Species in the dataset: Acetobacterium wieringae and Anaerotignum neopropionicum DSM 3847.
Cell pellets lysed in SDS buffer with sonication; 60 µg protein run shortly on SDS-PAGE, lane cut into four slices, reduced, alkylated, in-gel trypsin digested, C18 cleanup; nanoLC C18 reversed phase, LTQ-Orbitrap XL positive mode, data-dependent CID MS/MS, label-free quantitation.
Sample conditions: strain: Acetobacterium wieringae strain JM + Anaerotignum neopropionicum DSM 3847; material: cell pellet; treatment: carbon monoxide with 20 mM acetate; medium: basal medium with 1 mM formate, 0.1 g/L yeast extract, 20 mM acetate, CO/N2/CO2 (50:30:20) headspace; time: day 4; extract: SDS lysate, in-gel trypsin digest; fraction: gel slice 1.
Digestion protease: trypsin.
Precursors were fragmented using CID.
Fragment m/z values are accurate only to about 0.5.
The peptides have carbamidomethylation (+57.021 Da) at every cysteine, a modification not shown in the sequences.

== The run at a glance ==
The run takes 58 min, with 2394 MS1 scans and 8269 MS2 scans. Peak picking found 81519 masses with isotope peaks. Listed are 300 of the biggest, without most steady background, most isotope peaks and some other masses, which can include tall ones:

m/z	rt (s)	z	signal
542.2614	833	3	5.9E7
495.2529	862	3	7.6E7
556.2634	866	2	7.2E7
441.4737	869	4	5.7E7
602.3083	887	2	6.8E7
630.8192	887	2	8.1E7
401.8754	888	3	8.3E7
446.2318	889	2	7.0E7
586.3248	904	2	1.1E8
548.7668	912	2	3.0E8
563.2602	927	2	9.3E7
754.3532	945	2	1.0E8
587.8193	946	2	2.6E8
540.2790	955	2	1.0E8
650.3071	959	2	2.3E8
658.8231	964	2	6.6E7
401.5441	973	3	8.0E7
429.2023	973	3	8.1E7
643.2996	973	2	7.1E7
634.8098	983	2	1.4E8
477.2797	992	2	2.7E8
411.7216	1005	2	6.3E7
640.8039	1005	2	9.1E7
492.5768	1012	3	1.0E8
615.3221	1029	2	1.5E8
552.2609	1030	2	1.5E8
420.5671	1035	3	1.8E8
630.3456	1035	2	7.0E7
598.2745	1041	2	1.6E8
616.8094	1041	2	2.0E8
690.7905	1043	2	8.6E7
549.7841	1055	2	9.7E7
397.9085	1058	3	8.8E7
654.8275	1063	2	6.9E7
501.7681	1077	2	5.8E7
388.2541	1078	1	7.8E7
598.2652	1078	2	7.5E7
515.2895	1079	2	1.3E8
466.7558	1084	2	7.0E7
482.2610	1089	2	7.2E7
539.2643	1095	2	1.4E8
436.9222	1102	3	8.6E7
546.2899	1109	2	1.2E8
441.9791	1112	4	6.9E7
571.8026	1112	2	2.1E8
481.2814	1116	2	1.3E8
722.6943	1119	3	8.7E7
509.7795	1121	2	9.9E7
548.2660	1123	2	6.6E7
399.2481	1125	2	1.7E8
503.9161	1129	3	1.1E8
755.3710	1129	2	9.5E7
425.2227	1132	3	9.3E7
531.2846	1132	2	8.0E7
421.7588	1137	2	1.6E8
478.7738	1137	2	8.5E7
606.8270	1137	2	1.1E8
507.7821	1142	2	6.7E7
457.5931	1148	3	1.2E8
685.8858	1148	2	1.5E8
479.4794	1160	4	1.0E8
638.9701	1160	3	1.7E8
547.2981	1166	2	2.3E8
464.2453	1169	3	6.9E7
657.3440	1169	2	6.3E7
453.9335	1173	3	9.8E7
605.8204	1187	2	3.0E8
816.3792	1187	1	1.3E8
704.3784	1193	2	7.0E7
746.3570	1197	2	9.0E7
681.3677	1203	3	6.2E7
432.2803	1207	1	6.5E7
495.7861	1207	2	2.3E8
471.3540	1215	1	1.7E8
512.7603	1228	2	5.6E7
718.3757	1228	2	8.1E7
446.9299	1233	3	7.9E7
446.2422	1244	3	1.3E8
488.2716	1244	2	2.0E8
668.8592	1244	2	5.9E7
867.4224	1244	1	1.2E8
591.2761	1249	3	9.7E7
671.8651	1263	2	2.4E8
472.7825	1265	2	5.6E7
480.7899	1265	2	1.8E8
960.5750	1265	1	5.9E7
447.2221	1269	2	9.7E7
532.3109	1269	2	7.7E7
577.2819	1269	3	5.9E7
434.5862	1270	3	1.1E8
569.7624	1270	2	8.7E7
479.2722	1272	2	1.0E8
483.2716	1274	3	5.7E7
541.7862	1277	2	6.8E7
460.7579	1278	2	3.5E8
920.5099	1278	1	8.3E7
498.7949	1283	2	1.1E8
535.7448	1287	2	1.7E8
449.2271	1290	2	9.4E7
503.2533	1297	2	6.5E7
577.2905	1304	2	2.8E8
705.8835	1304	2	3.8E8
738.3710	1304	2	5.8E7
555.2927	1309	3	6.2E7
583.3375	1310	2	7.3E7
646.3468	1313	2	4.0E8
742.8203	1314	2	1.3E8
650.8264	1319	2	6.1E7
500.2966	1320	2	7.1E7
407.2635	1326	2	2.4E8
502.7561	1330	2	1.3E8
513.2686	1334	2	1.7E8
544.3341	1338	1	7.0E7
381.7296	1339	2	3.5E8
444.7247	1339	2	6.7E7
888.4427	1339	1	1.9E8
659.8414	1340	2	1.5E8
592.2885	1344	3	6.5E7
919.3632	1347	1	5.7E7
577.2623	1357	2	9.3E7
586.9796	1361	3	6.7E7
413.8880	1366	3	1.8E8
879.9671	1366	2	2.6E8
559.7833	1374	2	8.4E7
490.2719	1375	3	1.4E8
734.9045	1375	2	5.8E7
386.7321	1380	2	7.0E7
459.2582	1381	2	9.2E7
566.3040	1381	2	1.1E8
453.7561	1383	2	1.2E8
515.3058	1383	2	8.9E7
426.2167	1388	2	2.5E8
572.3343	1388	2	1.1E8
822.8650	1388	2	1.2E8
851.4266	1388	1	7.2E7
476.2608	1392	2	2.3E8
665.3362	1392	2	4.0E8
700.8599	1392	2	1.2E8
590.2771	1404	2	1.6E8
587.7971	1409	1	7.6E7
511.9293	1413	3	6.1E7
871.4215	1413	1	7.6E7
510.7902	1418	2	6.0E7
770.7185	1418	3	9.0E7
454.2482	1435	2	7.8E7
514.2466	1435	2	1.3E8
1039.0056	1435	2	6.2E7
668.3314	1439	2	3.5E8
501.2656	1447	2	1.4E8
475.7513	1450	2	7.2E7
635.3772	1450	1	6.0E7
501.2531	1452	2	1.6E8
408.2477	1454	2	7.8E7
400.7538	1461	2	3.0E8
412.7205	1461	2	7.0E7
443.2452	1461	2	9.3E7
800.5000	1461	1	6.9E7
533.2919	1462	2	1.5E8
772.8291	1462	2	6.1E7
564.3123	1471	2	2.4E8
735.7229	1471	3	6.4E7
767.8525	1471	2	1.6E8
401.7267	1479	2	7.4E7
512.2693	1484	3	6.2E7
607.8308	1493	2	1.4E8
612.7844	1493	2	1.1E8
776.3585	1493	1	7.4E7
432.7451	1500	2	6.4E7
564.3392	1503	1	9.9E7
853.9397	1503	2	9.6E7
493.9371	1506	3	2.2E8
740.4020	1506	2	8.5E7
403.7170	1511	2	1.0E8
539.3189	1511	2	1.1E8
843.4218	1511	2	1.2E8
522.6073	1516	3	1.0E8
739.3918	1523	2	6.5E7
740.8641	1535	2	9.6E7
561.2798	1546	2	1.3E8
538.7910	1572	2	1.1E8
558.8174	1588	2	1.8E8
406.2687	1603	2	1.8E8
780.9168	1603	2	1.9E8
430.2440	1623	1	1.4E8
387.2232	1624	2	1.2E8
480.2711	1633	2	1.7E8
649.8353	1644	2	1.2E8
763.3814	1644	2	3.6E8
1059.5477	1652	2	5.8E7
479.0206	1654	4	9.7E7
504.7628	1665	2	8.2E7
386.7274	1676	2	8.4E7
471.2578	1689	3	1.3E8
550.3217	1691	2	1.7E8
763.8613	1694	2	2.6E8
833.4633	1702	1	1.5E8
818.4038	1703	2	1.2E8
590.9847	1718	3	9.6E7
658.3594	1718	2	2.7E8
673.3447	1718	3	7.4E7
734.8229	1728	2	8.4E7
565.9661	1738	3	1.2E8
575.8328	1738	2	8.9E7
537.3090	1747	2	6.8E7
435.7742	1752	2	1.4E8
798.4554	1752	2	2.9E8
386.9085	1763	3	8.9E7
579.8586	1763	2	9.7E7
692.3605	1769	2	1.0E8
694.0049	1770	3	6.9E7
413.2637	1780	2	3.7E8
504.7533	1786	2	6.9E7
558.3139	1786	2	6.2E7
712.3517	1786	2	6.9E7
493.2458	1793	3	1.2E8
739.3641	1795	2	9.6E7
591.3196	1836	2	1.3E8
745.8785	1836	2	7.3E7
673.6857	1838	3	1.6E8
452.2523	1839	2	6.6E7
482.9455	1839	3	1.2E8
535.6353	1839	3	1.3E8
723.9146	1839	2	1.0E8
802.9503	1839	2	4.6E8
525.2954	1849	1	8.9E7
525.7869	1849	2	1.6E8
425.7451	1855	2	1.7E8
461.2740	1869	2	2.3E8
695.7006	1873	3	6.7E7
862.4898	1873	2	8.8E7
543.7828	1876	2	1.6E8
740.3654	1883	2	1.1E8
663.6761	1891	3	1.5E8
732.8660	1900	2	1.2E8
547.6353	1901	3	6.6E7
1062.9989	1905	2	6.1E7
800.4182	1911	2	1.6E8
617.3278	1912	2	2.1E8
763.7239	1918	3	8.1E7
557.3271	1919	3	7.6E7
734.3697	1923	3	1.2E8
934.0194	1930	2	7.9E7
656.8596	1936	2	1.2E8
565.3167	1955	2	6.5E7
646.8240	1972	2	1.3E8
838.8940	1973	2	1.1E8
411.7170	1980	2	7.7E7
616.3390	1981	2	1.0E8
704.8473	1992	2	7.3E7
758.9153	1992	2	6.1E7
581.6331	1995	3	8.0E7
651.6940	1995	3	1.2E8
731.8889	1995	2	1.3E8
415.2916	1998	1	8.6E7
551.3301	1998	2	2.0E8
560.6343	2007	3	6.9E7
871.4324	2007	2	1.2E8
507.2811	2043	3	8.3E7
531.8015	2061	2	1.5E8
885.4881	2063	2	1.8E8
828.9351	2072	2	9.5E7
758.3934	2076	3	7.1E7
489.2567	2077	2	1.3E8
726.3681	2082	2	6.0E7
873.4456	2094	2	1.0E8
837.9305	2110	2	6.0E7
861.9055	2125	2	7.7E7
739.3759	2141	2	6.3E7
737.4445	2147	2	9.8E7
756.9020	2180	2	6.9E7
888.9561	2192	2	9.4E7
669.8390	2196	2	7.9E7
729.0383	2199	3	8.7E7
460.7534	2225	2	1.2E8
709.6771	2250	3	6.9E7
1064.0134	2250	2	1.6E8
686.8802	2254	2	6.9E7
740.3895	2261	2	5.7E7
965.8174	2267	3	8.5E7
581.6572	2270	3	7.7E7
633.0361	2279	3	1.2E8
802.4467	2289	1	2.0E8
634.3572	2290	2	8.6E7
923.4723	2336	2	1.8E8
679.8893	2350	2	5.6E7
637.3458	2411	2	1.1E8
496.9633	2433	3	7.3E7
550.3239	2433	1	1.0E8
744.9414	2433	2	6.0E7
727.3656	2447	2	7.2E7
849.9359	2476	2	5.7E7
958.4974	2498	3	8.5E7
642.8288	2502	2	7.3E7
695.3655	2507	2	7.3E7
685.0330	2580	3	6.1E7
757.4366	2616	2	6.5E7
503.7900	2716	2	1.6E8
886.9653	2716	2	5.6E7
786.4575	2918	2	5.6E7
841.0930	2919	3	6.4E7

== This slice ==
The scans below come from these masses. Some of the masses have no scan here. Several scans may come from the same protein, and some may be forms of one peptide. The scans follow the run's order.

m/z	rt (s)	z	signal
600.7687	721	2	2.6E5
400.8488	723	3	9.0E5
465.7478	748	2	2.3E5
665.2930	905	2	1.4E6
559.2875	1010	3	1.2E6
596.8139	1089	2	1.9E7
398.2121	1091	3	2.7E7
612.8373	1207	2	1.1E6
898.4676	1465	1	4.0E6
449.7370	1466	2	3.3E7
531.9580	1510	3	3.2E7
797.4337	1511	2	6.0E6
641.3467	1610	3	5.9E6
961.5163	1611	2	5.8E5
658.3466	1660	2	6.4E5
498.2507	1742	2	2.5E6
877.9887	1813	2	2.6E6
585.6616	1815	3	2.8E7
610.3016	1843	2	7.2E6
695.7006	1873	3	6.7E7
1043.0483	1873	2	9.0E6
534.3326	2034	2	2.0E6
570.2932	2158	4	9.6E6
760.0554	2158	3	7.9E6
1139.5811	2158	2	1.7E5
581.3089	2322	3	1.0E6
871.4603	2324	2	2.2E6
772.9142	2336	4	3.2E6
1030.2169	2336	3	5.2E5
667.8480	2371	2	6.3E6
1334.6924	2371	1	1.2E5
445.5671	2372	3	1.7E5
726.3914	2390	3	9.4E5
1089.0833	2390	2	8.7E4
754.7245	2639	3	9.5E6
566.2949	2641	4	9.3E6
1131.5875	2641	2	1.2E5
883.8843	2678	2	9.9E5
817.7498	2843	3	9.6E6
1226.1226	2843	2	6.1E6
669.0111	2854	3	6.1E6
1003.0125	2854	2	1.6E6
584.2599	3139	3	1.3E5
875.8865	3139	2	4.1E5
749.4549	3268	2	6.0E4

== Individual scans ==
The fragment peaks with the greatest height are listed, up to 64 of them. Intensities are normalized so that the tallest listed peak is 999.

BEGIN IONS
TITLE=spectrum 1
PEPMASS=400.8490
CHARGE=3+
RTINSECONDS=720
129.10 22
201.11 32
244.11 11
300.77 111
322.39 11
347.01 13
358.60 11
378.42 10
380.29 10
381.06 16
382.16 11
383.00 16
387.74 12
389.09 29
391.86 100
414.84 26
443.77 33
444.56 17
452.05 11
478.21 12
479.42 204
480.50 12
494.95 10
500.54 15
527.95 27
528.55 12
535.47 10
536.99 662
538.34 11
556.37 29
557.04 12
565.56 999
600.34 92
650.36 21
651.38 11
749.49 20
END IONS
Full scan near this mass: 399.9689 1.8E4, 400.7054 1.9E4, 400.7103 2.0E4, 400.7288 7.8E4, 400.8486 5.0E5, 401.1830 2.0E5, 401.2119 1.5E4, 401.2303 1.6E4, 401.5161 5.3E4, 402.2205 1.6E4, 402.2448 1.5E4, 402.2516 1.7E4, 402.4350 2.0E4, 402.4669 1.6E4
Candidates, best first:
1. AGDAHVDCLDK	high
From: Bifunctional protein FolD (folD, A0A1F2PEK7)
Fragment assignments:
y5: 650.36
y6: 749.49
y7++: 443.77
y8++: 479.42
y9++: 536.99
y10++: 565.56
b2: 129.10
y10-H2O++: 556.37
y5 13C: 651.38

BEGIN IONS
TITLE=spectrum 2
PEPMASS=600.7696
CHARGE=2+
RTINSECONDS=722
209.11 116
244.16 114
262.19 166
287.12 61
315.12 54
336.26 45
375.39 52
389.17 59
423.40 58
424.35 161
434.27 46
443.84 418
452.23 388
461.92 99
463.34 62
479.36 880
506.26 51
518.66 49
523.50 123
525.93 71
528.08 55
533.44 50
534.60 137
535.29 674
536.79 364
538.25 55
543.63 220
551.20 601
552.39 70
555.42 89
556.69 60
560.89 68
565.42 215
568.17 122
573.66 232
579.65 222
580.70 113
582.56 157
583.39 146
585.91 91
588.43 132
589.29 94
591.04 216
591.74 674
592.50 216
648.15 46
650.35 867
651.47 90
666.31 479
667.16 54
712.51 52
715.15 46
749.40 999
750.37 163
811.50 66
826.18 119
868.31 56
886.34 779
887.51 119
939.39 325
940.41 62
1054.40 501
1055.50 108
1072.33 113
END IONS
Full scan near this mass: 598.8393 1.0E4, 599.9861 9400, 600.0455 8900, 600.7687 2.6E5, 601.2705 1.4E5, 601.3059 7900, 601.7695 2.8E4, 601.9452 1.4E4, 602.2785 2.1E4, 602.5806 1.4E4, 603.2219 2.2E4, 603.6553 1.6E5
The same neutral mass as scan 1, in a different charge state and at about the same time. Recurring here: that scan's y5, y6, y7++, y8++, y9++ and y10++.
Candidates, best first:
1. AGDAHVDCLDK	high
From: Bifunctional protein FolD (folD, A0A1F2PEK7)
Fragment assignments:
y2: 262.19
y4: 535.29
y5: 650.35
y6: 749.40
y7: 886.34
y7++: 443.84
y8++: 479.36
y9++: 536.79
y10++: 565.42
b3: 244.16
b4: 315.12
b5: 452.23
b6: 551.20
b7: 666.31
b9: 939.39
b10: 1054.40
b5-H2O: 434.27
a4: 287.12
prec-H2O++: 591.74
b6 13C: 552.39
y5 13C: 651.47
b7 13C: 667.16
y6 13C: 750.37
y7 13C: 887.51

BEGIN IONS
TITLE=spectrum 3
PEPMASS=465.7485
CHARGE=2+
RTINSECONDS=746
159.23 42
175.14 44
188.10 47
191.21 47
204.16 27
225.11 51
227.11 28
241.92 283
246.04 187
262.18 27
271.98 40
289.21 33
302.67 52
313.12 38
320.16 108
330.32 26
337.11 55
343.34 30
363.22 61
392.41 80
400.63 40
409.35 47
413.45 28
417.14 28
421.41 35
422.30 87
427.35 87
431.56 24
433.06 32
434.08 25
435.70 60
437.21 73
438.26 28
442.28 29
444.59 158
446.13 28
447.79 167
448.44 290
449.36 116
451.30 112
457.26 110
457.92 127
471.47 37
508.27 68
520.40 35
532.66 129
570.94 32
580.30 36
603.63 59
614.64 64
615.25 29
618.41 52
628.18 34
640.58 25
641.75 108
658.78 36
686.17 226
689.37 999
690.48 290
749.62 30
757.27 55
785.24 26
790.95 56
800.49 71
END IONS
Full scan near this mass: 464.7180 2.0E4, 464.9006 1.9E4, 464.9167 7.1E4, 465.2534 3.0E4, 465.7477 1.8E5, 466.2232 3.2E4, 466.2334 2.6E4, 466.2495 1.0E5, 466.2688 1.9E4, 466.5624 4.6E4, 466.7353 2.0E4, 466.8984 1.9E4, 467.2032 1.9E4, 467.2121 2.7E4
Candidates, best first:
1. LQAINEDK	low
From: Bifunctional protein FolD (folD, A0A1F2PEK7), if the peptide is right
Fragment assignments:
y2: 262.18
y5: 618.41
y6: 689.37
b2: 241.92
b3: 313.12
b2-NH3: 225.11
y6 13C: 690.48

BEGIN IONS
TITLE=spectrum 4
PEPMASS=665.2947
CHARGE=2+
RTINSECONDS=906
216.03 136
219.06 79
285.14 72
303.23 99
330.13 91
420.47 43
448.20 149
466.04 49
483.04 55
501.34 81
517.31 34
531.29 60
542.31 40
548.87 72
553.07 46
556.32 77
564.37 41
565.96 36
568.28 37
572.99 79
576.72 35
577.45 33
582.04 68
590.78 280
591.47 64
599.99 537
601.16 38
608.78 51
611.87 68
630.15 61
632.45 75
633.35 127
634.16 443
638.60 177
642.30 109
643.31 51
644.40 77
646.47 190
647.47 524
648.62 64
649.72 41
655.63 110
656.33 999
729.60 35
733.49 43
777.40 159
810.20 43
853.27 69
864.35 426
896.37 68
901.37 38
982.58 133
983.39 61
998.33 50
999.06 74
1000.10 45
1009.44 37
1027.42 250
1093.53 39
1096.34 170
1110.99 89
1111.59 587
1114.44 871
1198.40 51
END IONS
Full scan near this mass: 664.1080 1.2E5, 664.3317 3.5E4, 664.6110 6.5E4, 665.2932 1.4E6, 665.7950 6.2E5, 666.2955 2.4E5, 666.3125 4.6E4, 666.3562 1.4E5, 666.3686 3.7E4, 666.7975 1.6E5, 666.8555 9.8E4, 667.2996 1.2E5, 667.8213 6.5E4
Candidates, best first:
1. SQSYSDGKEESL	high
From: ABC transporter ATP-binding protein/permease (LNN31_04620, A0ABY6HGS7)
Fragment assignments:
y2: 219.06
y7: 777.40
y8: 864.35
y9: 1027.42
y10: 1114.44
b2: 216.03
b3: 303.23
b4: 466.04
b5: 553.07
b8: 853.27
b9: 982.58
b10: 1111.59
b11: 1198.40
b11++: 599.99
y3-H2O: 330.13
y6-H2O: 644.40
y9-H2O: 1009.44
y10-H2O: 1096.34
b3-H2O: 285.14
b4-H2O: 448.20
b10-H2O: 1093.53
prec-H2O++: 656.33
b9 13C: 983.39

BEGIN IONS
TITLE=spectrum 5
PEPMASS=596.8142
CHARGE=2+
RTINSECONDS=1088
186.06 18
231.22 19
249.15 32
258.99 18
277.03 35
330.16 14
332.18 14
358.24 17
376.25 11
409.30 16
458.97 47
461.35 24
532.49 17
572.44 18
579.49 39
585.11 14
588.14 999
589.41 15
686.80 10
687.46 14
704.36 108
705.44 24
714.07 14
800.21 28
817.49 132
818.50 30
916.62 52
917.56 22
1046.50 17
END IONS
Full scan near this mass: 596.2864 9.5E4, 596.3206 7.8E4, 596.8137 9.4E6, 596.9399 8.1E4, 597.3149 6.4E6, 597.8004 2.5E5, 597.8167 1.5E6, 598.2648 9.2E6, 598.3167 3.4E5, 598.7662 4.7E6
Candidates, best first:
1. EFVLNEEGKK	high
From: Bifunctional protein FolD (folD, A0A1F2PEK7)
Fragment assignments:
y3: 332.18
y6: 704.36
y7: 817.49
y8: 916.62
y8++: 458.97
b2: 277.03
a2: 249.15
prec-H2O++: 588.14
y6 13C: 705.44
y7 13C: 818.50
y8 13C: 917.56

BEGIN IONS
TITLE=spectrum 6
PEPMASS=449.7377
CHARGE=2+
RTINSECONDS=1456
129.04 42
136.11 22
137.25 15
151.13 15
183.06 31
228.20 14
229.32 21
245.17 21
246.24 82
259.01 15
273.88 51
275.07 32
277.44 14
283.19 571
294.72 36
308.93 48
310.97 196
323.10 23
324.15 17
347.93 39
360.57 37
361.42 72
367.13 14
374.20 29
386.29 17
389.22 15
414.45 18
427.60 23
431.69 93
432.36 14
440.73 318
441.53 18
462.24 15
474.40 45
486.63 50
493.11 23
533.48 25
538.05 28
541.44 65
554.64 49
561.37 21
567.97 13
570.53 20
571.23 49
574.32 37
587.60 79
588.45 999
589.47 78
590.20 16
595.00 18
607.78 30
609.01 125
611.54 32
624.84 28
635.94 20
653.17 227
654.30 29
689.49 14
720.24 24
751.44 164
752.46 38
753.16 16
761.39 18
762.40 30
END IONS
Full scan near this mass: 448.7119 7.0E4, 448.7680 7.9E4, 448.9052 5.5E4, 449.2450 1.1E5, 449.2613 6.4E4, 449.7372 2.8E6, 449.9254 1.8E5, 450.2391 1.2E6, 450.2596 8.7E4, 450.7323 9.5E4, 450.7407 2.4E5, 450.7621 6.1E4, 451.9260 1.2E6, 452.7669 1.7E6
Candidates, best first:
1. FYNIDVK	high
From: Bifunctional protein FolD (folD, A0A1F2PEK7)
Fragment assignments:
y2: 246.24
y3: 361.42
y4: 474.40
y5: 588.45
y5++: 294.72
y6: 751.44
b5: 653.17
b6: 752.46
a2: 283.19
prec-H2O++: 440.73
imm Y: 136.11
y5 13C: 589.47
b5 13C: 654.30

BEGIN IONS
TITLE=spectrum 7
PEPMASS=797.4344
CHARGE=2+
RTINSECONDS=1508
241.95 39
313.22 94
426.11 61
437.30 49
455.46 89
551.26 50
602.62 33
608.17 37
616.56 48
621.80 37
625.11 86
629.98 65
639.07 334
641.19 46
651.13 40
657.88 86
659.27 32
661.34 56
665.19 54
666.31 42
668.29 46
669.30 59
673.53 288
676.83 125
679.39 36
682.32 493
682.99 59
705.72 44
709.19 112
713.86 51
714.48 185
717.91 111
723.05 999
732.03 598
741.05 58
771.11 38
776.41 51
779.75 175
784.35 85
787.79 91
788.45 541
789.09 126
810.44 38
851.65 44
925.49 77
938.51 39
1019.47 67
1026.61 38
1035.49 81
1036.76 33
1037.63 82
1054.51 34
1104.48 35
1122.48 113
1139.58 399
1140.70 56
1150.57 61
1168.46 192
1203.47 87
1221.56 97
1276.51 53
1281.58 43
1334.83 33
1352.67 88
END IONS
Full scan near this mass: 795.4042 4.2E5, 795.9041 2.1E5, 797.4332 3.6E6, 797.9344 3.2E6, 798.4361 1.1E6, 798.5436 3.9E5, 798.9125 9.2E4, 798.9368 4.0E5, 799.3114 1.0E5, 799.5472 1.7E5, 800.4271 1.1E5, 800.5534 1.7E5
Candidates, best first:
1. LQAINEDKNIHSVL	high
From: Bifunctional protein FolD (folD, A0A1F2PEK7)
Fragment assignments:
y6: 682.32
y7: 810.44
y8: 925.49
y9: 1054.51
y10: 1168.46
y11: 1281.58
y12: 1352.67
y12++: 676.83
y13++: 741.05
b3: 313.22
b4: 426.11
b6: 669.30
b7: 784.35
b9: 1026.61
b10: 1139.58
b11: 1276.51
b11++: 639.07
y4-H2O: 437.30
y5-NH3: 551.26
y10-H2O: 1150.57
b10-NH3: 1122.48
b13-H2O++: 723.05
b13++ or y13-H2O++: 732.03
prec-H2O++: 788.45
b10 13C: 1140.70

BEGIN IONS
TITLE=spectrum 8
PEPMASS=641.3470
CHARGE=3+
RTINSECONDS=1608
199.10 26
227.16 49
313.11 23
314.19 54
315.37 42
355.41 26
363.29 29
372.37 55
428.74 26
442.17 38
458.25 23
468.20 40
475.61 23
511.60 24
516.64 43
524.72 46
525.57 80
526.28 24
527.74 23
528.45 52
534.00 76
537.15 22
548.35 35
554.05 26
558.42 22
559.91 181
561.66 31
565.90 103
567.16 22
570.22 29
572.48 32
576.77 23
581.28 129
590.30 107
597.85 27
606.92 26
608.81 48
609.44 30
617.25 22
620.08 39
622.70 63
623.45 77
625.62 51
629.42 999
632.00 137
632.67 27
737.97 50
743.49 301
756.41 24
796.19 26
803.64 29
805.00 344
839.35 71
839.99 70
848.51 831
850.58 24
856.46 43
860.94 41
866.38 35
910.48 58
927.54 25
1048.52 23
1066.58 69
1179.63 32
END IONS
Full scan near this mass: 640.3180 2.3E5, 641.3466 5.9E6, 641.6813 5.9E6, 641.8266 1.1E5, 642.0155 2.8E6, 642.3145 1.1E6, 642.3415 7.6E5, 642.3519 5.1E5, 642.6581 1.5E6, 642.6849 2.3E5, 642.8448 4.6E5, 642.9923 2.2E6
Candidates, best first:
1. LLSPEKDPDALNPTNLGK	high
From: Bifunctional protein FolD (folD, A0A1F2PEK7)
Fragment assignments:
y6: 629.42
y7: 743.49
y8: 856.46
y9: 927.54
y14++: 756.41
y15++: 805.00
y16++: 848.51
y16+++: 565.90
b2: 227.16
b3: 314.19
b10: 1066.58
b10++: 534.00
b11: 1179.63
b11++: 590.30
b10-H2O: 1048.52
b11-H2O++: 581.28

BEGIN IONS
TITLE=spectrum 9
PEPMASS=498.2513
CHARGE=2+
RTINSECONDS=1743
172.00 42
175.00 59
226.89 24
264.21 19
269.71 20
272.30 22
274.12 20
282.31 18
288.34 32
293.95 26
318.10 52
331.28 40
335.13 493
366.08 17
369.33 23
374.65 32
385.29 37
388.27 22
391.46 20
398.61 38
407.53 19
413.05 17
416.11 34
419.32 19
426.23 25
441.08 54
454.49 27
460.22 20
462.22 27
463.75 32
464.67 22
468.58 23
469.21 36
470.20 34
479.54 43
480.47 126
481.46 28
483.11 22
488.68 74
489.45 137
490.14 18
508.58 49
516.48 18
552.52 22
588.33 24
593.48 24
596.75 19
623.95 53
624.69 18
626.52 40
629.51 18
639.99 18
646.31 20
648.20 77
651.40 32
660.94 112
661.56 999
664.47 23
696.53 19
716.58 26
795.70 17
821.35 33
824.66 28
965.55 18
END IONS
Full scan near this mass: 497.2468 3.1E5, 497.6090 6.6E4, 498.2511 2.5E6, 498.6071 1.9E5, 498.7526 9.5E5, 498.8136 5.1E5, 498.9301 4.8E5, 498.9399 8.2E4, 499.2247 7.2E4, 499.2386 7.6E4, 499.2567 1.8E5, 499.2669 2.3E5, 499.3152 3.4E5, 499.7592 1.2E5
Candidates, best first:
1. NGYPFEIR	fairly high
From: Alpha-1,4 glucan phosphorylase (LNN31_01755, A0ABY6HI02)
Fragment assignments:
y1: 175.00
y2: 288.34
y5: 661.56
b2: 172.00
b3: 335.13
b7: 821.35
b3-NH3: 318.10
prec-H2O++: 489.45

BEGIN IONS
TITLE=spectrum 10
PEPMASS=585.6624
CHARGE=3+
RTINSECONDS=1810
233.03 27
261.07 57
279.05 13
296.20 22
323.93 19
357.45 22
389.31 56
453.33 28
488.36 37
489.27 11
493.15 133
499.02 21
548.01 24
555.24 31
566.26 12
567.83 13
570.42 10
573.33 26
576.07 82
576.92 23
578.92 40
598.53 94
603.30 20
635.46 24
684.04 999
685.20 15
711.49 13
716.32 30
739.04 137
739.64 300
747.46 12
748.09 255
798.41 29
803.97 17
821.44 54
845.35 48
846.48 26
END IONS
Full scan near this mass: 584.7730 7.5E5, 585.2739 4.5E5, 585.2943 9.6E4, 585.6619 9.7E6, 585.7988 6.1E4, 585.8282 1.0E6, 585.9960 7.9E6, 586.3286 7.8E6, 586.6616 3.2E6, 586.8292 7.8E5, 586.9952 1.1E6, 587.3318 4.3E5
Candidates, best first:
1. IFQPLPDQIDAEKIK	fairly high
From: Bifunctional protein FolD (folD, A0A1F2PEK7)
Fragment assignments:
y10++: 578.92
y11++: 635.46
y12++: 684.04
y13++: 748.09
y14++: 821.44
b2: 261.07
b3: 389.31
y13-H2O++: 739.04
y13-H2O+++: 493.15
b13-H2O++ or y13-NH3++: 739.64

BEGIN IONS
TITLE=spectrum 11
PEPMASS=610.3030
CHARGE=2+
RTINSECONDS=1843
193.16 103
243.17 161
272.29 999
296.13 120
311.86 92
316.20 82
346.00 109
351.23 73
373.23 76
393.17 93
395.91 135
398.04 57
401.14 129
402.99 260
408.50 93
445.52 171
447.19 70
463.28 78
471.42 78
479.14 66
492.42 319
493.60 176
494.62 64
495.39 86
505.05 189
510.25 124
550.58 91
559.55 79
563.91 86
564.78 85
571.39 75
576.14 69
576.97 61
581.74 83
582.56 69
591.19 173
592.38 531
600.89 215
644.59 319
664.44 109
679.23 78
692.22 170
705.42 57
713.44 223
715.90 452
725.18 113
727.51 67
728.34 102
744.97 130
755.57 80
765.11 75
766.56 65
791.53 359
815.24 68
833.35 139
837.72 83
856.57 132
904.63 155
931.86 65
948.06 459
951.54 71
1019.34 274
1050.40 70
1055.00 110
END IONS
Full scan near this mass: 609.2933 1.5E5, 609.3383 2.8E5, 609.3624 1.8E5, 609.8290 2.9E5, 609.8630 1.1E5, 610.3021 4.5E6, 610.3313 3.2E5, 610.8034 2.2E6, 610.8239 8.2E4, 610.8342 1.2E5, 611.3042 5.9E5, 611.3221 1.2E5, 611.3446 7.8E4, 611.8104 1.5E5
Candidates, best first:
1. SIDIFEQDPR	fairly high
From: Alpha-1,4 glucan phosphorylase (LNN31_01755, A0ABY6HI02)
Fragment assignments:
y2: 272.29
y5: 644.59
y6: 791.53
y7: 904.63
y8: 1019.34
y8++: 510.25
b3: 316.20
b6: 705.42
b7: 833.35

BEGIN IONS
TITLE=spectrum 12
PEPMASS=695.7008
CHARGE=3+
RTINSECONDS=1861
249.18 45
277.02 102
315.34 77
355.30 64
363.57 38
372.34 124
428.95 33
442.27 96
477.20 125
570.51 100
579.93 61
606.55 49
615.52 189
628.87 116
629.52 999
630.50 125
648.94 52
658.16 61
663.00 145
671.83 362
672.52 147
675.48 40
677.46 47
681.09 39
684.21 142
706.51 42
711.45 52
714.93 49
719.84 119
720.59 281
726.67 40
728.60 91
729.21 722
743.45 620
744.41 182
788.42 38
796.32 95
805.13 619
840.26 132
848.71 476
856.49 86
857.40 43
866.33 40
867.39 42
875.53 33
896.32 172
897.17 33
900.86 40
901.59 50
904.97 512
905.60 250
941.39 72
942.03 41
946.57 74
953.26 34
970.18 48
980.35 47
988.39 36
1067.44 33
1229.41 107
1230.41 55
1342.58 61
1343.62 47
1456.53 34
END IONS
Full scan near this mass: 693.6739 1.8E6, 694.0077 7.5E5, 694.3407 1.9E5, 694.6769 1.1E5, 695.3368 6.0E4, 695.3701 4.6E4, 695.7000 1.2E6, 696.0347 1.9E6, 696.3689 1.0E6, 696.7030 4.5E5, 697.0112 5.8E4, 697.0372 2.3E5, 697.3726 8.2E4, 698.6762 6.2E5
Compared with scan 8, the neutral mass is about 163.06 Da heavier. Recurring here: scan 8's y6, y7, y8, y15++ and y16++. Moved by the same mass, divided by the ion's charge: scan 8's b3 to 477.20 (b4 here), b10 to 1229.41 (b11 here), b10++ to 615.52 (b11++ here), b11 to 1342.58 (b12 here), b11++ to 671.83 (b12++ here).
Candidates, best first:
1. YLLSPEKDPDALNPTNLGK	high
From: Bifunctional protein FolD (folD, A0A1F2PEK7)
Fragment assignments:
y6: 629.52
y6++: 315.34
y7: 743.45
y8: 856.49
y11++: 570.51
y15++: 805.13
y16++: 848.71
y17++: 904.97
b2: 277.02
b4: 477.20
b8: 946.57
b10++: 579.93
b11: 1229.41
b11++: 615.52
b12: 1342.58
b12++: 671.83
b13: 1456.53
b13++: 729.21
b17++: 941.39
b18++: 970.18
b12-H2O++: 663.00
b13-H2O++: 719.84
a2: 249.18
y7++ or b3-H2O: 372.34
y15-NH3++ or y15-H2O++: 796.32
y17-H2O++ or y17-NH3++: 896.32
y6 13C: 630.50
y7 13C: 744.41
y8 13C: 857.40
b11 13C: 1230.41
b12 13C: 1343.62

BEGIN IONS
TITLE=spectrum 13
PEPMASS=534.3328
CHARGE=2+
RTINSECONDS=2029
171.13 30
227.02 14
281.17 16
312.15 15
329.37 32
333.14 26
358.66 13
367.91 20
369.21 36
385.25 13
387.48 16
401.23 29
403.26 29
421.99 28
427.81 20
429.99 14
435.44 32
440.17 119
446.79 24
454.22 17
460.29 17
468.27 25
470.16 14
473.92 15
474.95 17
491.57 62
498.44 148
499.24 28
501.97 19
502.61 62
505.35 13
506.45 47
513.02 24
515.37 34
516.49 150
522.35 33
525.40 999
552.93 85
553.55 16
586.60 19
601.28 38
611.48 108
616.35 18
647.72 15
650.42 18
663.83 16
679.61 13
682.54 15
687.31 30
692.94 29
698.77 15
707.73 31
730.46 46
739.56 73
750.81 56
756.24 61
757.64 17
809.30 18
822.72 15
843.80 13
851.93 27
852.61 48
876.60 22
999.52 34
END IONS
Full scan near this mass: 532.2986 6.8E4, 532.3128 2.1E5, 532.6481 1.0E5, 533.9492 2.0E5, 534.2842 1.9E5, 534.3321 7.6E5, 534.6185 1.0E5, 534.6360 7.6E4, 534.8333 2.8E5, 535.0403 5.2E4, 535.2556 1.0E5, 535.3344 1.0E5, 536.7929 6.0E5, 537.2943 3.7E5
Candidates, best first:
1. QSLGALPLIR	high
From: DNA mismatch repair protein MutS (mutS_2, A0A1F2PFJ9)
Fragment assignments:
y3: 401.23
y4: 498.44
y5: 611.48
y7: 739.56
y8: 852.61
b3: 329.37
b4-NH3: 369.21
b5-NH3: 440.17
b9-NH3: 876.60
prec-H2O++: 525.40
y4 13C: 499.24

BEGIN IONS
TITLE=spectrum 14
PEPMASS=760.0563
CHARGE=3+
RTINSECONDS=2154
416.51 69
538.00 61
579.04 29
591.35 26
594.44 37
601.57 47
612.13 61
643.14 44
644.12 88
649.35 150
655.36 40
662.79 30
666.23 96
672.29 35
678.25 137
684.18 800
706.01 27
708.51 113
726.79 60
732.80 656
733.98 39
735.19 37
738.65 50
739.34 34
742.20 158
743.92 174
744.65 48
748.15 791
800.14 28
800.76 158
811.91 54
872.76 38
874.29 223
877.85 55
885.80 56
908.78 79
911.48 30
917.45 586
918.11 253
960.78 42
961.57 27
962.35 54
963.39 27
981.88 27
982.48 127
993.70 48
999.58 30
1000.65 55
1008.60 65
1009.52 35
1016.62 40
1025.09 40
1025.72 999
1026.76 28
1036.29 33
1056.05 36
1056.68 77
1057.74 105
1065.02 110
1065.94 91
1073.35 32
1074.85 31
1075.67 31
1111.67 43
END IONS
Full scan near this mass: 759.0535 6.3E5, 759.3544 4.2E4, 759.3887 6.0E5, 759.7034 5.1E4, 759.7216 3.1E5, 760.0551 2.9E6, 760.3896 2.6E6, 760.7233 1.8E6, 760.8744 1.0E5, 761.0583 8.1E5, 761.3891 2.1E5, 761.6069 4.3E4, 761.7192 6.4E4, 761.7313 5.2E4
Candidates, best first:
1. EVSESM[Oxidation]LAEVLKDANELKEK	high
From: Bifunctional protein FolD (folD, A0A1F2PEK7)
Fragment assignments:
y11++: 644.12
y12++: 708.51
y13++: 743.92
y14++: 800.76
y15++: 874.29
y16++: 917.45
y17++: 982.48
y18++: 1025.72
y18+++: 684.18

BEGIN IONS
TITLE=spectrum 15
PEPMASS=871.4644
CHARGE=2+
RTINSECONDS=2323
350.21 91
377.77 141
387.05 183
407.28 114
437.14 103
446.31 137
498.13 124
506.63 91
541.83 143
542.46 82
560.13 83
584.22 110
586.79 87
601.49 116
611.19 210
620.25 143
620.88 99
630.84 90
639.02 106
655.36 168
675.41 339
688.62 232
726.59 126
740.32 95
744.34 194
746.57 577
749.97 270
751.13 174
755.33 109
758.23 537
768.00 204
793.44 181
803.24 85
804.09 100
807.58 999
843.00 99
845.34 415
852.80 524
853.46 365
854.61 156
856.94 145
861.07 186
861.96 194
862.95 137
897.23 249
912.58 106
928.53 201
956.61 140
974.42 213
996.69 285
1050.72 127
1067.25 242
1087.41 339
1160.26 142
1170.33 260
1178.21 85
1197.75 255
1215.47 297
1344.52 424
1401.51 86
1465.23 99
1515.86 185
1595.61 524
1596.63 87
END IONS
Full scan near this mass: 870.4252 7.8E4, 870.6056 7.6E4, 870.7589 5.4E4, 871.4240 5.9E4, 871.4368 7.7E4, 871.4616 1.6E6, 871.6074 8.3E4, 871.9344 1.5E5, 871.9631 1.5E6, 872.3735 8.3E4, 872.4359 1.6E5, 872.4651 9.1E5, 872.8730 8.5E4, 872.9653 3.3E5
Candidates, best first:
1. IINGEQIEVADNWLK	high
From: Alpha-1,4 glucan phosphorylase (LNN31_01755, A0ABY6HI02)
Fragment assignments:
y3: 446.31
y4: 560.13
y5: 675.41
y6: 746.57
y7: 845.34
y8: 974.42
y9: 1087.41
y10: 1215.47
y11: 1344.52
y12: 1401.51
y13++: 758.23
b6: 655.36
b8: 897.23
b10: 1067.25
b14: 1595.61
b14 13C: 1596.63

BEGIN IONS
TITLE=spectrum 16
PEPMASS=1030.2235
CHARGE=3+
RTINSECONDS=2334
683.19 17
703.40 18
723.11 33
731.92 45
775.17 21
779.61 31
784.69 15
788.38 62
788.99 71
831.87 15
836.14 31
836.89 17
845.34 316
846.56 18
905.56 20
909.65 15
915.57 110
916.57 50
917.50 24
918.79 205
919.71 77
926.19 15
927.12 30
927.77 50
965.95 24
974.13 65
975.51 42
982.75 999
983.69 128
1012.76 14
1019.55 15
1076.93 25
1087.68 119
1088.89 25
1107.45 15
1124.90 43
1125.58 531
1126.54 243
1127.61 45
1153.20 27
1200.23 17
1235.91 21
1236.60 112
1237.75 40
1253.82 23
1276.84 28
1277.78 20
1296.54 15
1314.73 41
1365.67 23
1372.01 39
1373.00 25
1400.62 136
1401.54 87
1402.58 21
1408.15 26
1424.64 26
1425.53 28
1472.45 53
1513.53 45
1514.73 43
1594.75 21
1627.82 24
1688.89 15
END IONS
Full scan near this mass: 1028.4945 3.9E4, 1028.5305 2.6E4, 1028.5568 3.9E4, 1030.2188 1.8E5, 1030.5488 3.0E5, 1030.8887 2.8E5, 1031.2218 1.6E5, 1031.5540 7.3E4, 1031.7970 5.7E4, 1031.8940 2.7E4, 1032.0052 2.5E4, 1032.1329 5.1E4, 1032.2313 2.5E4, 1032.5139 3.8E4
Candidates, best first:
1. LQAINEDKNIHSVLIFQPLPDQIDAEK	high
From: Bifunctional protein FolD (folD, A0A1F2PEK7)
Fragment assignments:
y8: 915.57
y10: 1125.58
y12: 1400.62
y17++: 975.51
y20++: 1153.20
b13++: 731.92
b14++: 788.38
b15: 1688.89
b15++: 845.34
b16++: 918.79
b17++: 982.75
b19++: 1087.68
y11-NH3: 1236.60
y8 13C: 916.57
y10 13C: 1126.54
y11-NH3 13C: 1237.75
y12 13C: 1401.54

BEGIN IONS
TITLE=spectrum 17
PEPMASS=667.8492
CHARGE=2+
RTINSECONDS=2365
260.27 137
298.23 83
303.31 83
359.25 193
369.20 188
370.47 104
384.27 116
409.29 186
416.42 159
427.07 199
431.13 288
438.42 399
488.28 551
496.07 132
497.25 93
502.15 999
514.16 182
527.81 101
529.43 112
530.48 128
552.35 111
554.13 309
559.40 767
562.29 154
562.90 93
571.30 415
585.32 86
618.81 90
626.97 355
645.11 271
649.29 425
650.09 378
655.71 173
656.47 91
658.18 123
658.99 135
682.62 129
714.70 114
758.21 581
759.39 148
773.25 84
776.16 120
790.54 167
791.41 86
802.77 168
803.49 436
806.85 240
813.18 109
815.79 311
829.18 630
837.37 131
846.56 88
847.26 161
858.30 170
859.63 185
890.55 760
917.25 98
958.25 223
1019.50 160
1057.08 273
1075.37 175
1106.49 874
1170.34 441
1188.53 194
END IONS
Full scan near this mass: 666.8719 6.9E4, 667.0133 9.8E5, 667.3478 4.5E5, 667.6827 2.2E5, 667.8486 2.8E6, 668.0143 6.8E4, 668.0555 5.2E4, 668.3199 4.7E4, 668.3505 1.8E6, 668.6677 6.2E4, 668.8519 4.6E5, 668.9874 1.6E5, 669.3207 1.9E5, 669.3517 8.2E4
Candidates, best first:
1. EVSESMLAEVLK	high
From: Bifunctional protein FolD (folD, A0A1F2PEK7)
Fragment assignments:
y2: 260.27
y3: 359.25
y4: 488.28
y5: 559.40
y7: 803.49
y8: 890.55
y9: 1019.50
y10: 1106.49
y10++: 554.13
b8: 847.26
b10: 1075.37
b11: 1188.53
b4-H2O: 427.07
b5-H2O: 514.16
prec-H2O++: 658.99

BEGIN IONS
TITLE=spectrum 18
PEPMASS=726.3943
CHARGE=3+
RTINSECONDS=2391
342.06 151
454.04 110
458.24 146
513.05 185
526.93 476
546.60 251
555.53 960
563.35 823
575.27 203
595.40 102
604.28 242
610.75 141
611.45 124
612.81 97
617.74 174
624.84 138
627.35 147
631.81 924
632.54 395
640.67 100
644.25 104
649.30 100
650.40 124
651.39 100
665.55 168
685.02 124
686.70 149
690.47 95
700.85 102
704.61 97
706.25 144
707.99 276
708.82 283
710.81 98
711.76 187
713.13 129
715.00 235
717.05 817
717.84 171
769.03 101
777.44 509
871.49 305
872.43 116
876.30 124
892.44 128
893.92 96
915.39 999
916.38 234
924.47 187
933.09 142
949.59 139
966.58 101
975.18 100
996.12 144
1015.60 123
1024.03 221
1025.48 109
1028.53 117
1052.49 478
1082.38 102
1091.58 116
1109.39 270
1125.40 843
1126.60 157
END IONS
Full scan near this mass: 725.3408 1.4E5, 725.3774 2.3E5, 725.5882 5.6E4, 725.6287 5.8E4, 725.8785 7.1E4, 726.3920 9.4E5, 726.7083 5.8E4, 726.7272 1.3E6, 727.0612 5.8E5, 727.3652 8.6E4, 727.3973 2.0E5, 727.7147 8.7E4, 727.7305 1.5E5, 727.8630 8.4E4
Relative to scan 16, this peptide measures about 911.49 Da lighter. Recurring here: that scan's y8 and y10. Shifted by that mass, divided by the ion's charge: that scan's b15 to 777.44 (b7 here), b17++ to 526.93 (b9++ here), b19++ to 631.81 (b11++ here).
Candidates, best first:
1. NIHSVLIFQPLPDQIDAEK	high
From: Bifunctional protein FolD (folD, A0A1F2PEK7)
Fragment assignments:
y5: 575.27
y8: 915.39
y8++: 458.24
y9: 1028.53
y10: 1125.40
y10++: 563.35
y11++: 627.35
y12++: 700.85
b7: 777.44
b8: 924.47
b9: 1052.49
b9++: 526.93
b11++: 631.81
y8 13C: 916.38
y10 13C: 1126.60

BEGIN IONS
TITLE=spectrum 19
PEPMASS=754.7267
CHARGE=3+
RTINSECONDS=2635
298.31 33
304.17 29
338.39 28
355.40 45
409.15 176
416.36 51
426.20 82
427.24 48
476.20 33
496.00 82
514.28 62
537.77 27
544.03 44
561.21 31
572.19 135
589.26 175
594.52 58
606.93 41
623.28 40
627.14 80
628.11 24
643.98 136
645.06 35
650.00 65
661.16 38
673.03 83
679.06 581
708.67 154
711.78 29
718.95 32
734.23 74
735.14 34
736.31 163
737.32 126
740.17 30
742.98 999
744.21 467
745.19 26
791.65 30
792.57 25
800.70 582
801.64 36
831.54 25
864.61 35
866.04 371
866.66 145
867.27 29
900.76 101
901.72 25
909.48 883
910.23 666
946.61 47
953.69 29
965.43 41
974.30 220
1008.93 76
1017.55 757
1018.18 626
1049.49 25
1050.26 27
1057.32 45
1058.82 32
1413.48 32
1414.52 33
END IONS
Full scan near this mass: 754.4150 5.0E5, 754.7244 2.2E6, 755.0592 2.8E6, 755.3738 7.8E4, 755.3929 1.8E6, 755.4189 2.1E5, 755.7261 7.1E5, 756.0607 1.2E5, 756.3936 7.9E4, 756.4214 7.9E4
Relative to scan 14, this peptide measures about 15.99 Da lighter. Recurring here: that scan's y11++, y12++ and y14++. Moved by the same mass, divided by the ion's charge: scan 14's y15++ to 866.04, y16++ to 909.48, y17++ to 974.30, y18++ to 1017.55, y18+++ to 679.06.
Candidates, best first:
1. EVSESMLAEVLKDANELKEK	high
From: Bifunctional protein FolD (folD, A0A1F2PEK7)
Fragment assignments:
y7: 831.54
y7++: 416.36
y8: 946.61
y10++: 594.52
y11++: 643.98
y12++: 708.67
y14++: 800.70
y15++: 866.04
y16++: 909.48
y17++: 974.30
y18++: 1017.55
y18+++: 679.06
y16-H2O++: 900.76
b5-H2O: 514.28
b14-H2O++: 742.98
y18-H2O+++ or y18-NH3+++: 673.03

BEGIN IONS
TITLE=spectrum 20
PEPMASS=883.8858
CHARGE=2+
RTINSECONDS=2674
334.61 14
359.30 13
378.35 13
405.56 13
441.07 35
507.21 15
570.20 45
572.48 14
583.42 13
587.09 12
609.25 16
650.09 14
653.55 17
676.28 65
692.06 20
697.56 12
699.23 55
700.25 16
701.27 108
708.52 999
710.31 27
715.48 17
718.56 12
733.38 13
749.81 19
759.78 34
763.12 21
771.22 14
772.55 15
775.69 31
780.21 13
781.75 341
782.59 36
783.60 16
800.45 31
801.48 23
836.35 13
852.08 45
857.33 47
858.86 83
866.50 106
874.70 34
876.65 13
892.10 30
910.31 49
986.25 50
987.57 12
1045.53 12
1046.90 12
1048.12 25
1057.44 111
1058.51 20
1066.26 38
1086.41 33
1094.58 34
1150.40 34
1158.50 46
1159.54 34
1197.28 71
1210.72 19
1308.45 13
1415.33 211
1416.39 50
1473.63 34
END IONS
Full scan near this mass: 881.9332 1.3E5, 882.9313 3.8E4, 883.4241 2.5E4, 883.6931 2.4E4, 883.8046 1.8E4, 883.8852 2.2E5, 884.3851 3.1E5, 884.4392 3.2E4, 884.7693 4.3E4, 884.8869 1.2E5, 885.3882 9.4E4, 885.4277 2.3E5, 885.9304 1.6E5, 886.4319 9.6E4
Candidates, best first:
1. GFFPCTAEGVMEM[Oxidation]FK	high
From: Bifunctional protein FolD (folD, A0A1F2PEK7)
Fragment assignments:
y3: 441.07
y4: 570.20
y5: 701.27
y6: 800.45
y7: 857.33
y8: 986.25
y9: 1057.44
y10: 1158.50
y12: 1415.33
y12++: 708.52
y13++: 781.75
b6: 710.31
b8: 910.31
b10: 1066.26
b11: 1197.28
b13: 1473.63
b6-H2O: 692.06
b7-H2O: 763.12
y9 13C: 1058.51
y10 13C: 1159.54
y12 13C: 1416.39

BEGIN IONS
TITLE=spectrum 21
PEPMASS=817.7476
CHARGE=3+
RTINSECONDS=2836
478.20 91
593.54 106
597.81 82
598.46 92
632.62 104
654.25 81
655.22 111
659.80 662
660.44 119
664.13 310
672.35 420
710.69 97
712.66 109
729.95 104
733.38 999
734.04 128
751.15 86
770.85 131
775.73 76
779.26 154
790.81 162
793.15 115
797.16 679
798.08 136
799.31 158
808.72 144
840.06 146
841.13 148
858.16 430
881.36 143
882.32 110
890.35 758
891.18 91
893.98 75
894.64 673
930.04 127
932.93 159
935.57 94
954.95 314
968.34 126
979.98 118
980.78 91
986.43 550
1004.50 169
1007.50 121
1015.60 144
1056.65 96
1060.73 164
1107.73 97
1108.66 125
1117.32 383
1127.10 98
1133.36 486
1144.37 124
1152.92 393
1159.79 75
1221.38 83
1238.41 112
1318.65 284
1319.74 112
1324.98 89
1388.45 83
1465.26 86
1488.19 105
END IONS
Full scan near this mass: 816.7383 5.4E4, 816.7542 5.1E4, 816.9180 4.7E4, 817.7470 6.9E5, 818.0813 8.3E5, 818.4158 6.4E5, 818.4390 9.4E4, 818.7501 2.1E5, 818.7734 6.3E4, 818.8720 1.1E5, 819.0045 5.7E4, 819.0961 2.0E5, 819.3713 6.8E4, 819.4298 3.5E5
Candidates, best first:
1. SNIEVESVQFPIDVTEADFIAK	high
From: Bifunctional protein FolD (folD, A0A1F2PEK7)
Fragment assignments:
y4: 478.20
y6: 664.13
y12: 1318.65
y12++: 659.80
y13++: 733.38
y14++: 797.16
y16++: 890.35
y17++: 954.95
y18++: 1004.50
b8: 858.16
b9: 986.43
b10: 1133.36
b13++: 729.95
b14++: 779.26
b17++: 930.04
b20++: 1117.32
b21++: 1152.92
b6-H2O: 654.25
b6-NH3: 655.22
b9-H2O: 968.34
b6 or b12++: 672.35
b16++ or y8: 894.64
y10 or b20-H2O++: 1108.66
y12 13C: 1319.74

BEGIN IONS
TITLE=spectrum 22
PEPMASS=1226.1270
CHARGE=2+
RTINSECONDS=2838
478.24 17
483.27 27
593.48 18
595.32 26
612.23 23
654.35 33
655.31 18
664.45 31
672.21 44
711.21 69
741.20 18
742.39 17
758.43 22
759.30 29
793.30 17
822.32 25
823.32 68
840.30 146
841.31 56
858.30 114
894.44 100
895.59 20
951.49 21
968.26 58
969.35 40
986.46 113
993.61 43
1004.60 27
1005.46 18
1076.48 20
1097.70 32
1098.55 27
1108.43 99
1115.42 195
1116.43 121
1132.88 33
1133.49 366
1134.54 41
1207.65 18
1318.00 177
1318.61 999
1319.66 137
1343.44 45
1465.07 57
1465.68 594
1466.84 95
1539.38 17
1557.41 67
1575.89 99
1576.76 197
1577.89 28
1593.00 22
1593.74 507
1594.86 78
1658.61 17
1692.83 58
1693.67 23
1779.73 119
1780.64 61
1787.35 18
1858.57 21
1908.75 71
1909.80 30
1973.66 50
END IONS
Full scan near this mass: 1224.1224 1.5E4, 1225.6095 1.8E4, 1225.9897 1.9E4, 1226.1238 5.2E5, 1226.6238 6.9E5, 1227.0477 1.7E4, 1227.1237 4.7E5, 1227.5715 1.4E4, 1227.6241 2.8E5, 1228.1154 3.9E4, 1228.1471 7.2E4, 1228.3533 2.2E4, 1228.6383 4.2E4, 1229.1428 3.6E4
The same neutral mass as scan 21, in a different charge state and at about the same time. The peaks in common include scan 21's b8, b9, b10, y4, y6, y12 and y18++.
Candidates, best first:
1. SNIEVESVQFPIDVTEADFIAK	high
From: Bifunctional protein FolD (folD, A0A1F2PEK7)
Fragment assignments:
y4: 478.24
y6: 664.45
y7: 793.30
y8: 894.44
y9: 993.61
y10: 1108.43
y12: 1318.61
y13: 1465.68
y14: 1593.74
y15: 1692.83
y16: 1779.73
y17: 1908.75
y18++: 1004.60
b6: 672.21
b7: 759.30
b8: 858.30
b9: 986.46
b10: 1133.49
b12: 1343.44
y14-H2O: 1575.89
y14-NH3: 1576.76
b6-H2O: 654.35
b7-H2O: 741.20
b8-H2O: 840.30
b9-H2O: 968.26
b10-H2O: 1115.42
y8 13C: 895.59
b10 13C: 1134.54
y12 13C: 1319.66
y13 13C: 1466.84
y14-NH3 13C: 1577.89
y14 13C: 1594.86
y15 13C: 1693.67
y16 13C: 1780.64
y17 13C: 1909.80

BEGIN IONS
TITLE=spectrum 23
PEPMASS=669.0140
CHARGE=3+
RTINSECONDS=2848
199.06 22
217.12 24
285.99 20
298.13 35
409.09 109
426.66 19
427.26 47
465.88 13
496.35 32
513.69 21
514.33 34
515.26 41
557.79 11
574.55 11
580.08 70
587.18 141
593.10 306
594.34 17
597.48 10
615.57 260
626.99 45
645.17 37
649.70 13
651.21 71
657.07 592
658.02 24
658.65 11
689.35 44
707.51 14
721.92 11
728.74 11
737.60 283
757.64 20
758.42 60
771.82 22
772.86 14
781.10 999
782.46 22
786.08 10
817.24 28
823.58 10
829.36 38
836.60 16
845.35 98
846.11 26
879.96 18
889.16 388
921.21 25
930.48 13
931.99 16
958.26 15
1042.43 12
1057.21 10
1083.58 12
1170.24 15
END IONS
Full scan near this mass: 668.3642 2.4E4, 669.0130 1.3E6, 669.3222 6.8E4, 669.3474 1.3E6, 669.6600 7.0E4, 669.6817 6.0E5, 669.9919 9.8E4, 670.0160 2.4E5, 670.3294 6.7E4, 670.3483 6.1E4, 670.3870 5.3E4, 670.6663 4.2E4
Against scan 19, this peptide measures about 257.14 Da lighter. Moved by the same mass, divided by the ion's charge: that scan's y8 to 689.35 (y6 here), y12++ to 580.08 (y10++ here), y15++ to 737.60 (y13++ here), y16++ to 781.10 (y14++ here), y17++ to 845.35 (y15++ here).
Candidates, best first:
1. EVSESMLAEVLKDANELK	high
From: Bifunctional protein FolD (folD, A0A1F2PEK7)
Fragment assignments:
y6: 689.35
y7++: 409.09
y10++: 580.08
y11++: 615.57
y13++: 737.60
y14++: 781.10
y15++: 845.35
y16++: 889.16
y16+++: 593.10
y16-H2O+++: 587.18
b3-H2O: 298.13
b4-H2O: 427.26
b5-H2O: 514.33
b6-H2O: 645.17
b7-H2O: 758.42
b8-H2O: 829.36

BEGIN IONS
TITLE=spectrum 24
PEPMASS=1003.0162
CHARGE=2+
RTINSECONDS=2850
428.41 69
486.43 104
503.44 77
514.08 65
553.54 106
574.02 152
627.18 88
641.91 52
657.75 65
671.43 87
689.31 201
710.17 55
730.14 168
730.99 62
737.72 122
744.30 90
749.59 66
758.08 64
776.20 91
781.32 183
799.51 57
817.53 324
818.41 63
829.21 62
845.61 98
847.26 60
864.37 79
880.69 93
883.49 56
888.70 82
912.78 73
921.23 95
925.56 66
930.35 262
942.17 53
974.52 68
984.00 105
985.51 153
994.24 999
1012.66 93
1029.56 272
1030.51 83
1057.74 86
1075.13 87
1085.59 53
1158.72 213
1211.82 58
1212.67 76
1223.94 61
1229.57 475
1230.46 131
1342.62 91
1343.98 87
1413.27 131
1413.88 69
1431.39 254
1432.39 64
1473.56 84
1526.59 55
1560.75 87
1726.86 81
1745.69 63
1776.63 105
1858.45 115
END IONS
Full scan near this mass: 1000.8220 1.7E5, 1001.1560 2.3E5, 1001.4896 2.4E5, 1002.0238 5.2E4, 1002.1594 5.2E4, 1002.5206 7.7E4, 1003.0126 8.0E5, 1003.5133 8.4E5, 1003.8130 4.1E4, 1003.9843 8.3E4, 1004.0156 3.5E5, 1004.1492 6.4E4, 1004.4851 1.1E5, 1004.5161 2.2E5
The same neutral mass as scan 23, in a different charge state and at about the same time. Recurring here: that scan's y6, y13++, y14++, y15++ and y16++.
Candidates, best first:
1. EVSESMLAEVLKDANELK	high
From: Bifunctional protein FolD (folD, A0A1F2PEK7)
Fragment assignments:
y5: 574.02
y6: 689.31
y7: 817.53
y8: 930.35
y9: 1029.56
y10: 1158.72
y11: 1229.57
y12: 1342.62
y13: 1473.56
y13++: 737.72
y14: 1560.75
y14++: 781.32
y15++: 845.61
y16: 1776.63
y16++: 888.70
b7: 776.20
b8: 847.26
b10: 1075.13
b13: 1431.39
b16: 1745.69
y11-NH3: 1212.67
b5-H2O: 514.08
b7-H2O: 758.08
b8-H2O: 829.21
prec-H2O++: 994.24
y7 13C: 818.41
y9 13C: 1030.51
y11 13C: 1230.46
b13 13C: 1432.39

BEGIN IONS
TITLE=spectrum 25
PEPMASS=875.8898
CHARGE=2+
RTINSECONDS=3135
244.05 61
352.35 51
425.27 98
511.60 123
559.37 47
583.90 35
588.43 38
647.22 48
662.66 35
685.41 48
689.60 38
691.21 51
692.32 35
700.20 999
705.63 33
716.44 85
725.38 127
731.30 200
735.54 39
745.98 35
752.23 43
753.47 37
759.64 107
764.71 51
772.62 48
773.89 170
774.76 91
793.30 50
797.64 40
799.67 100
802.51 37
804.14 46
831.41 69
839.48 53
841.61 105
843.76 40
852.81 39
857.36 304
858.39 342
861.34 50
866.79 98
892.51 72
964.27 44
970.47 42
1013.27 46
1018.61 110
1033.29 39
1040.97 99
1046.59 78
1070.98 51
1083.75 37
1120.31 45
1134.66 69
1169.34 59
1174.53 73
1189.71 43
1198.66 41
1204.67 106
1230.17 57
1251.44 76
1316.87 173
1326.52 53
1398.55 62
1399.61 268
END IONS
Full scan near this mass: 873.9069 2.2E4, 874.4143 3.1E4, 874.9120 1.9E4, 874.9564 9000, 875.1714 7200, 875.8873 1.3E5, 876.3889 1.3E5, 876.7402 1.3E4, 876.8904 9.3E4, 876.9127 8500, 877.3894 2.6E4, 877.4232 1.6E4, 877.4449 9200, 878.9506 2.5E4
Compared with scan 20, this peptide measures about 15.99 Da lighter. Shifted by that mass: scan 20's y3 to 425.27, y5 to 685.41, y7 to 841.61, y8 to 970.47, y12 to 1399.61.
Candidates, best first:
1. GFFPCTAEGVMEMFK	high
From: Bifunctional protein FolD (folD, A0A1F2PEK7)
Fragment assignments:
y3: 425.27
y5: 685.41
y7: 841.61
y8: 970.47
y12: 1399.61
y12++: 700.20
y13++: 773.89
b3: 352.35
b12: 1326.52
b8-H2O: 892.51
prec-H2O++: 866.79

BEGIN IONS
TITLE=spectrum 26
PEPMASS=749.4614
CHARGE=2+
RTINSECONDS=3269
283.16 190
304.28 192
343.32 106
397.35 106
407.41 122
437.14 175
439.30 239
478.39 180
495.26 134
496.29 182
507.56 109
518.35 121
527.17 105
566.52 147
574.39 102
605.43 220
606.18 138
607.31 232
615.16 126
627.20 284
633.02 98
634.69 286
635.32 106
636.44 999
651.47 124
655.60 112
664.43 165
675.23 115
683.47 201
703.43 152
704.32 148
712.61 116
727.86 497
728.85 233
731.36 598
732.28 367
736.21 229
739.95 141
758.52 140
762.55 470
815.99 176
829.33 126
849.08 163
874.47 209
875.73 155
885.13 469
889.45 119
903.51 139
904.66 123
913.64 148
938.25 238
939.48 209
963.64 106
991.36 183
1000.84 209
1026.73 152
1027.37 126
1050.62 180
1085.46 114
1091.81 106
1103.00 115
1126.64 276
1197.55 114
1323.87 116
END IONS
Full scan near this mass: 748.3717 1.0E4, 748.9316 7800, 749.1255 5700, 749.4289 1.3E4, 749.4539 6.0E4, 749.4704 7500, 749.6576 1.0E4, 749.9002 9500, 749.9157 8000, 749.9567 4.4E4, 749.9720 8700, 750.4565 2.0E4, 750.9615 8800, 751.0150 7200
Candidates, best first:
1. LLPAEVILNGALFK	fairly high
From: DNA mismatch repair protein MutS (mutS_2, A0A1F2PFJ9)
Fragment assignments:
y3: 407.41
y4: 478.39
y7: 762.55
y8: 875.73
y12++: 636.44
b9: 963.64
b11: 1091.81
y5-NH3: 518.35
b6-H2O: 605.43
a5: 496.29

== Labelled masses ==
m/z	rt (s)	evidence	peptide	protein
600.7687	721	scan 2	AGDAHVDCLDK	folD
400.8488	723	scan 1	AGDAHVDCLDK	folD
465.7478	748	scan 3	LQAINEDK (only a guess)	folD, if the peptide is right
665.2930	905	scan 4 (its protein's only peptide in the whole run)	SQSYSDGKEESL	ABC transporter ATP-binding protein/permease (A0ABY6HGS7) (rests on one peptide)
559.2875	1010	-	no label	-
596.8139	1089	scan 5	EFVLNEEGKK	folD
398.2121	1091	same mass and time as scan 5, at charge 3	EFVLNEEGKK	folD
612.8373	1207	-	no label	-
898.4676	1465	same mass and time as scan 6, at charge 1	FYNIDVK	folD
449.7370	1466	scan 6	FYNIDVK	folD
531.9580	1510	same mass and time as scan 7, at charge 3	LQAINEDKNIHSVL	folD
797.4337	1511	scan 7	LQAINEDKNIHSVL	folD
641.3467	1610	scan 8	LLSPEKDPDALNPTNLGK	folD
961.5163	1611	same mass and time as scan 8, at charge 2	LLSPEKDPDALNPTNLGK	folD
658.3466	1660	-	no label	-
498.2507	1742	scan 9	NGYPFEIR	Alpha-1,4 glucan phosphorylase (A0ABY6HI02)
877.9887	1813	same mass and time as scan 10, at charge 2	IFQPLPDQIDAEKIK	folD
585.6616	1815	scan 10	IFQPLPDQIDAEKIK	folD
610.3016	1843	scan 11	SIDIFEQDPR	Alpha-1,4 glucan phosphorylase (A0ABY6HI02)
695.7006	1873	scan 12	YLLSPEKDPDALNPTNLGK	folD
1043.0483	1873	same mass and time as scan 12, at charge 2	YLLSPEKDPDALNPTNLGK	folD
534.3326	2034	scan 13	QSLGALPLIR	DNA mismatch repair protein MutS (A0A1F2PFJ9)
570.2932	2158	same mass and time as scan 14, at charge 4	EVSESM[Oxidation]LAEVLKDANELKEK	folD
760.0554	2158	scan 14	EVSESM[Oxidation]LAEVLKDANELKEK	folD
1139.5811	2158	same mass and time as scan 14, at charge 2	EVSESM[Oxidation]LAEVLKDANELKEK	folD
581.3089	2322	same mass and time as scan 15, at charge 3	IINGEQIEVADNWLK	Alpha-1,4 glucan phosphorylase (A0ABY6HI02)
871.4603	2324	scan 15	IINGEQIEVADNWLK	Alpha-1,4 glucan phosphorylase (A0ABY6HI02)
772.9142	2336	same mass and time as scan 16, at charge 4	LQAINEDKNIHSVLIFQPLPDQIDAEK	folD
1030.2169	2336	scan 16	LQAINEDKNIHSVLIFQPLPDQIDAEK	folD
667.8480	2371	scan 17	EVSESMLAEVLK	folD
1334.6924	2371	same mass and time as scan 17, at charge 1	EVSESMLAEVLK	folD
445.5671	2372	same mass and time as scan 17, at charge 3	EVSESMLAEVLK	folD
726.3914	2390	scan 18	NIHSVLIFQPLPDQIDAEK	folD
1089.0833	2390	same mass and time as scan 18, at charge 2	NIHSVLIFQPLPDQIDAEK	folD
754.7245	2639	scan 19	EVSESMLAEVLKDANELKEK	folD
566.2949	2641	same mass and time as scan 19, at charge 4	EVSESMLAEVLKDANELKEK	folD
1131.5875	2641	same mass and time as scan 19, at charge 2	EVSESMLAEVLKDANELKEK	folD
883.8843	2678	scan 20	GFFPCTAEGVMEM[Oxidation]FK	folD
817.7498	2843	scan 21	SNIEVESVQFPIDVTEADFIAK	folD
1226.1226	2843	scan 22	SNIEVESVQFPIDVTEADFIAK	folD
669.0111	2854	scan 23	EVSESMLAEVLKDANELK	folD
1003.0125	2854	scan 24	EVSESMLAEVLKDANELK	folD
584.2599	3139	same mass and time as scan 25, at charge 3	GFFPCTAEGVMEMFK	folD
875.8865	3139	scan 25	GFFPCTAEGVMEMFK	folD
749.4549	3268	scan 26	LLPAEVILNGALFK	DNA mismatch repair protein MutS (A0A1F2PFJ9)

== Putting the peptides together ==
- Scans 1, 2, 5, 6, 7, 8, 10, 12, 14, 16, 17, 18, 19, 20, 21, 22, 23, 24 and 25: 14 peptides of Bifunctional protein FolD (folD, A0A1F2PEK7). These scans cover residues 10-29, 60-129, 137-158, 241-250 and 253-263 of its 301 residues. Scan 3 may belong here too.
- Scans 9, 11 and 15: 3 peptides of Alpha-1,4 glucan phosphorylase (LNN31_01755, A0ABY6HI02). These scans cover residues 156-178 and 709-718 of its 808 residues.
- Scans 13 and 26: 2 peptides of DNA mismatch repair protein MutS (mutS_2, A0A1F2PFJ9). These scans cover residues 173-186 and 380-389 of its 881 residues.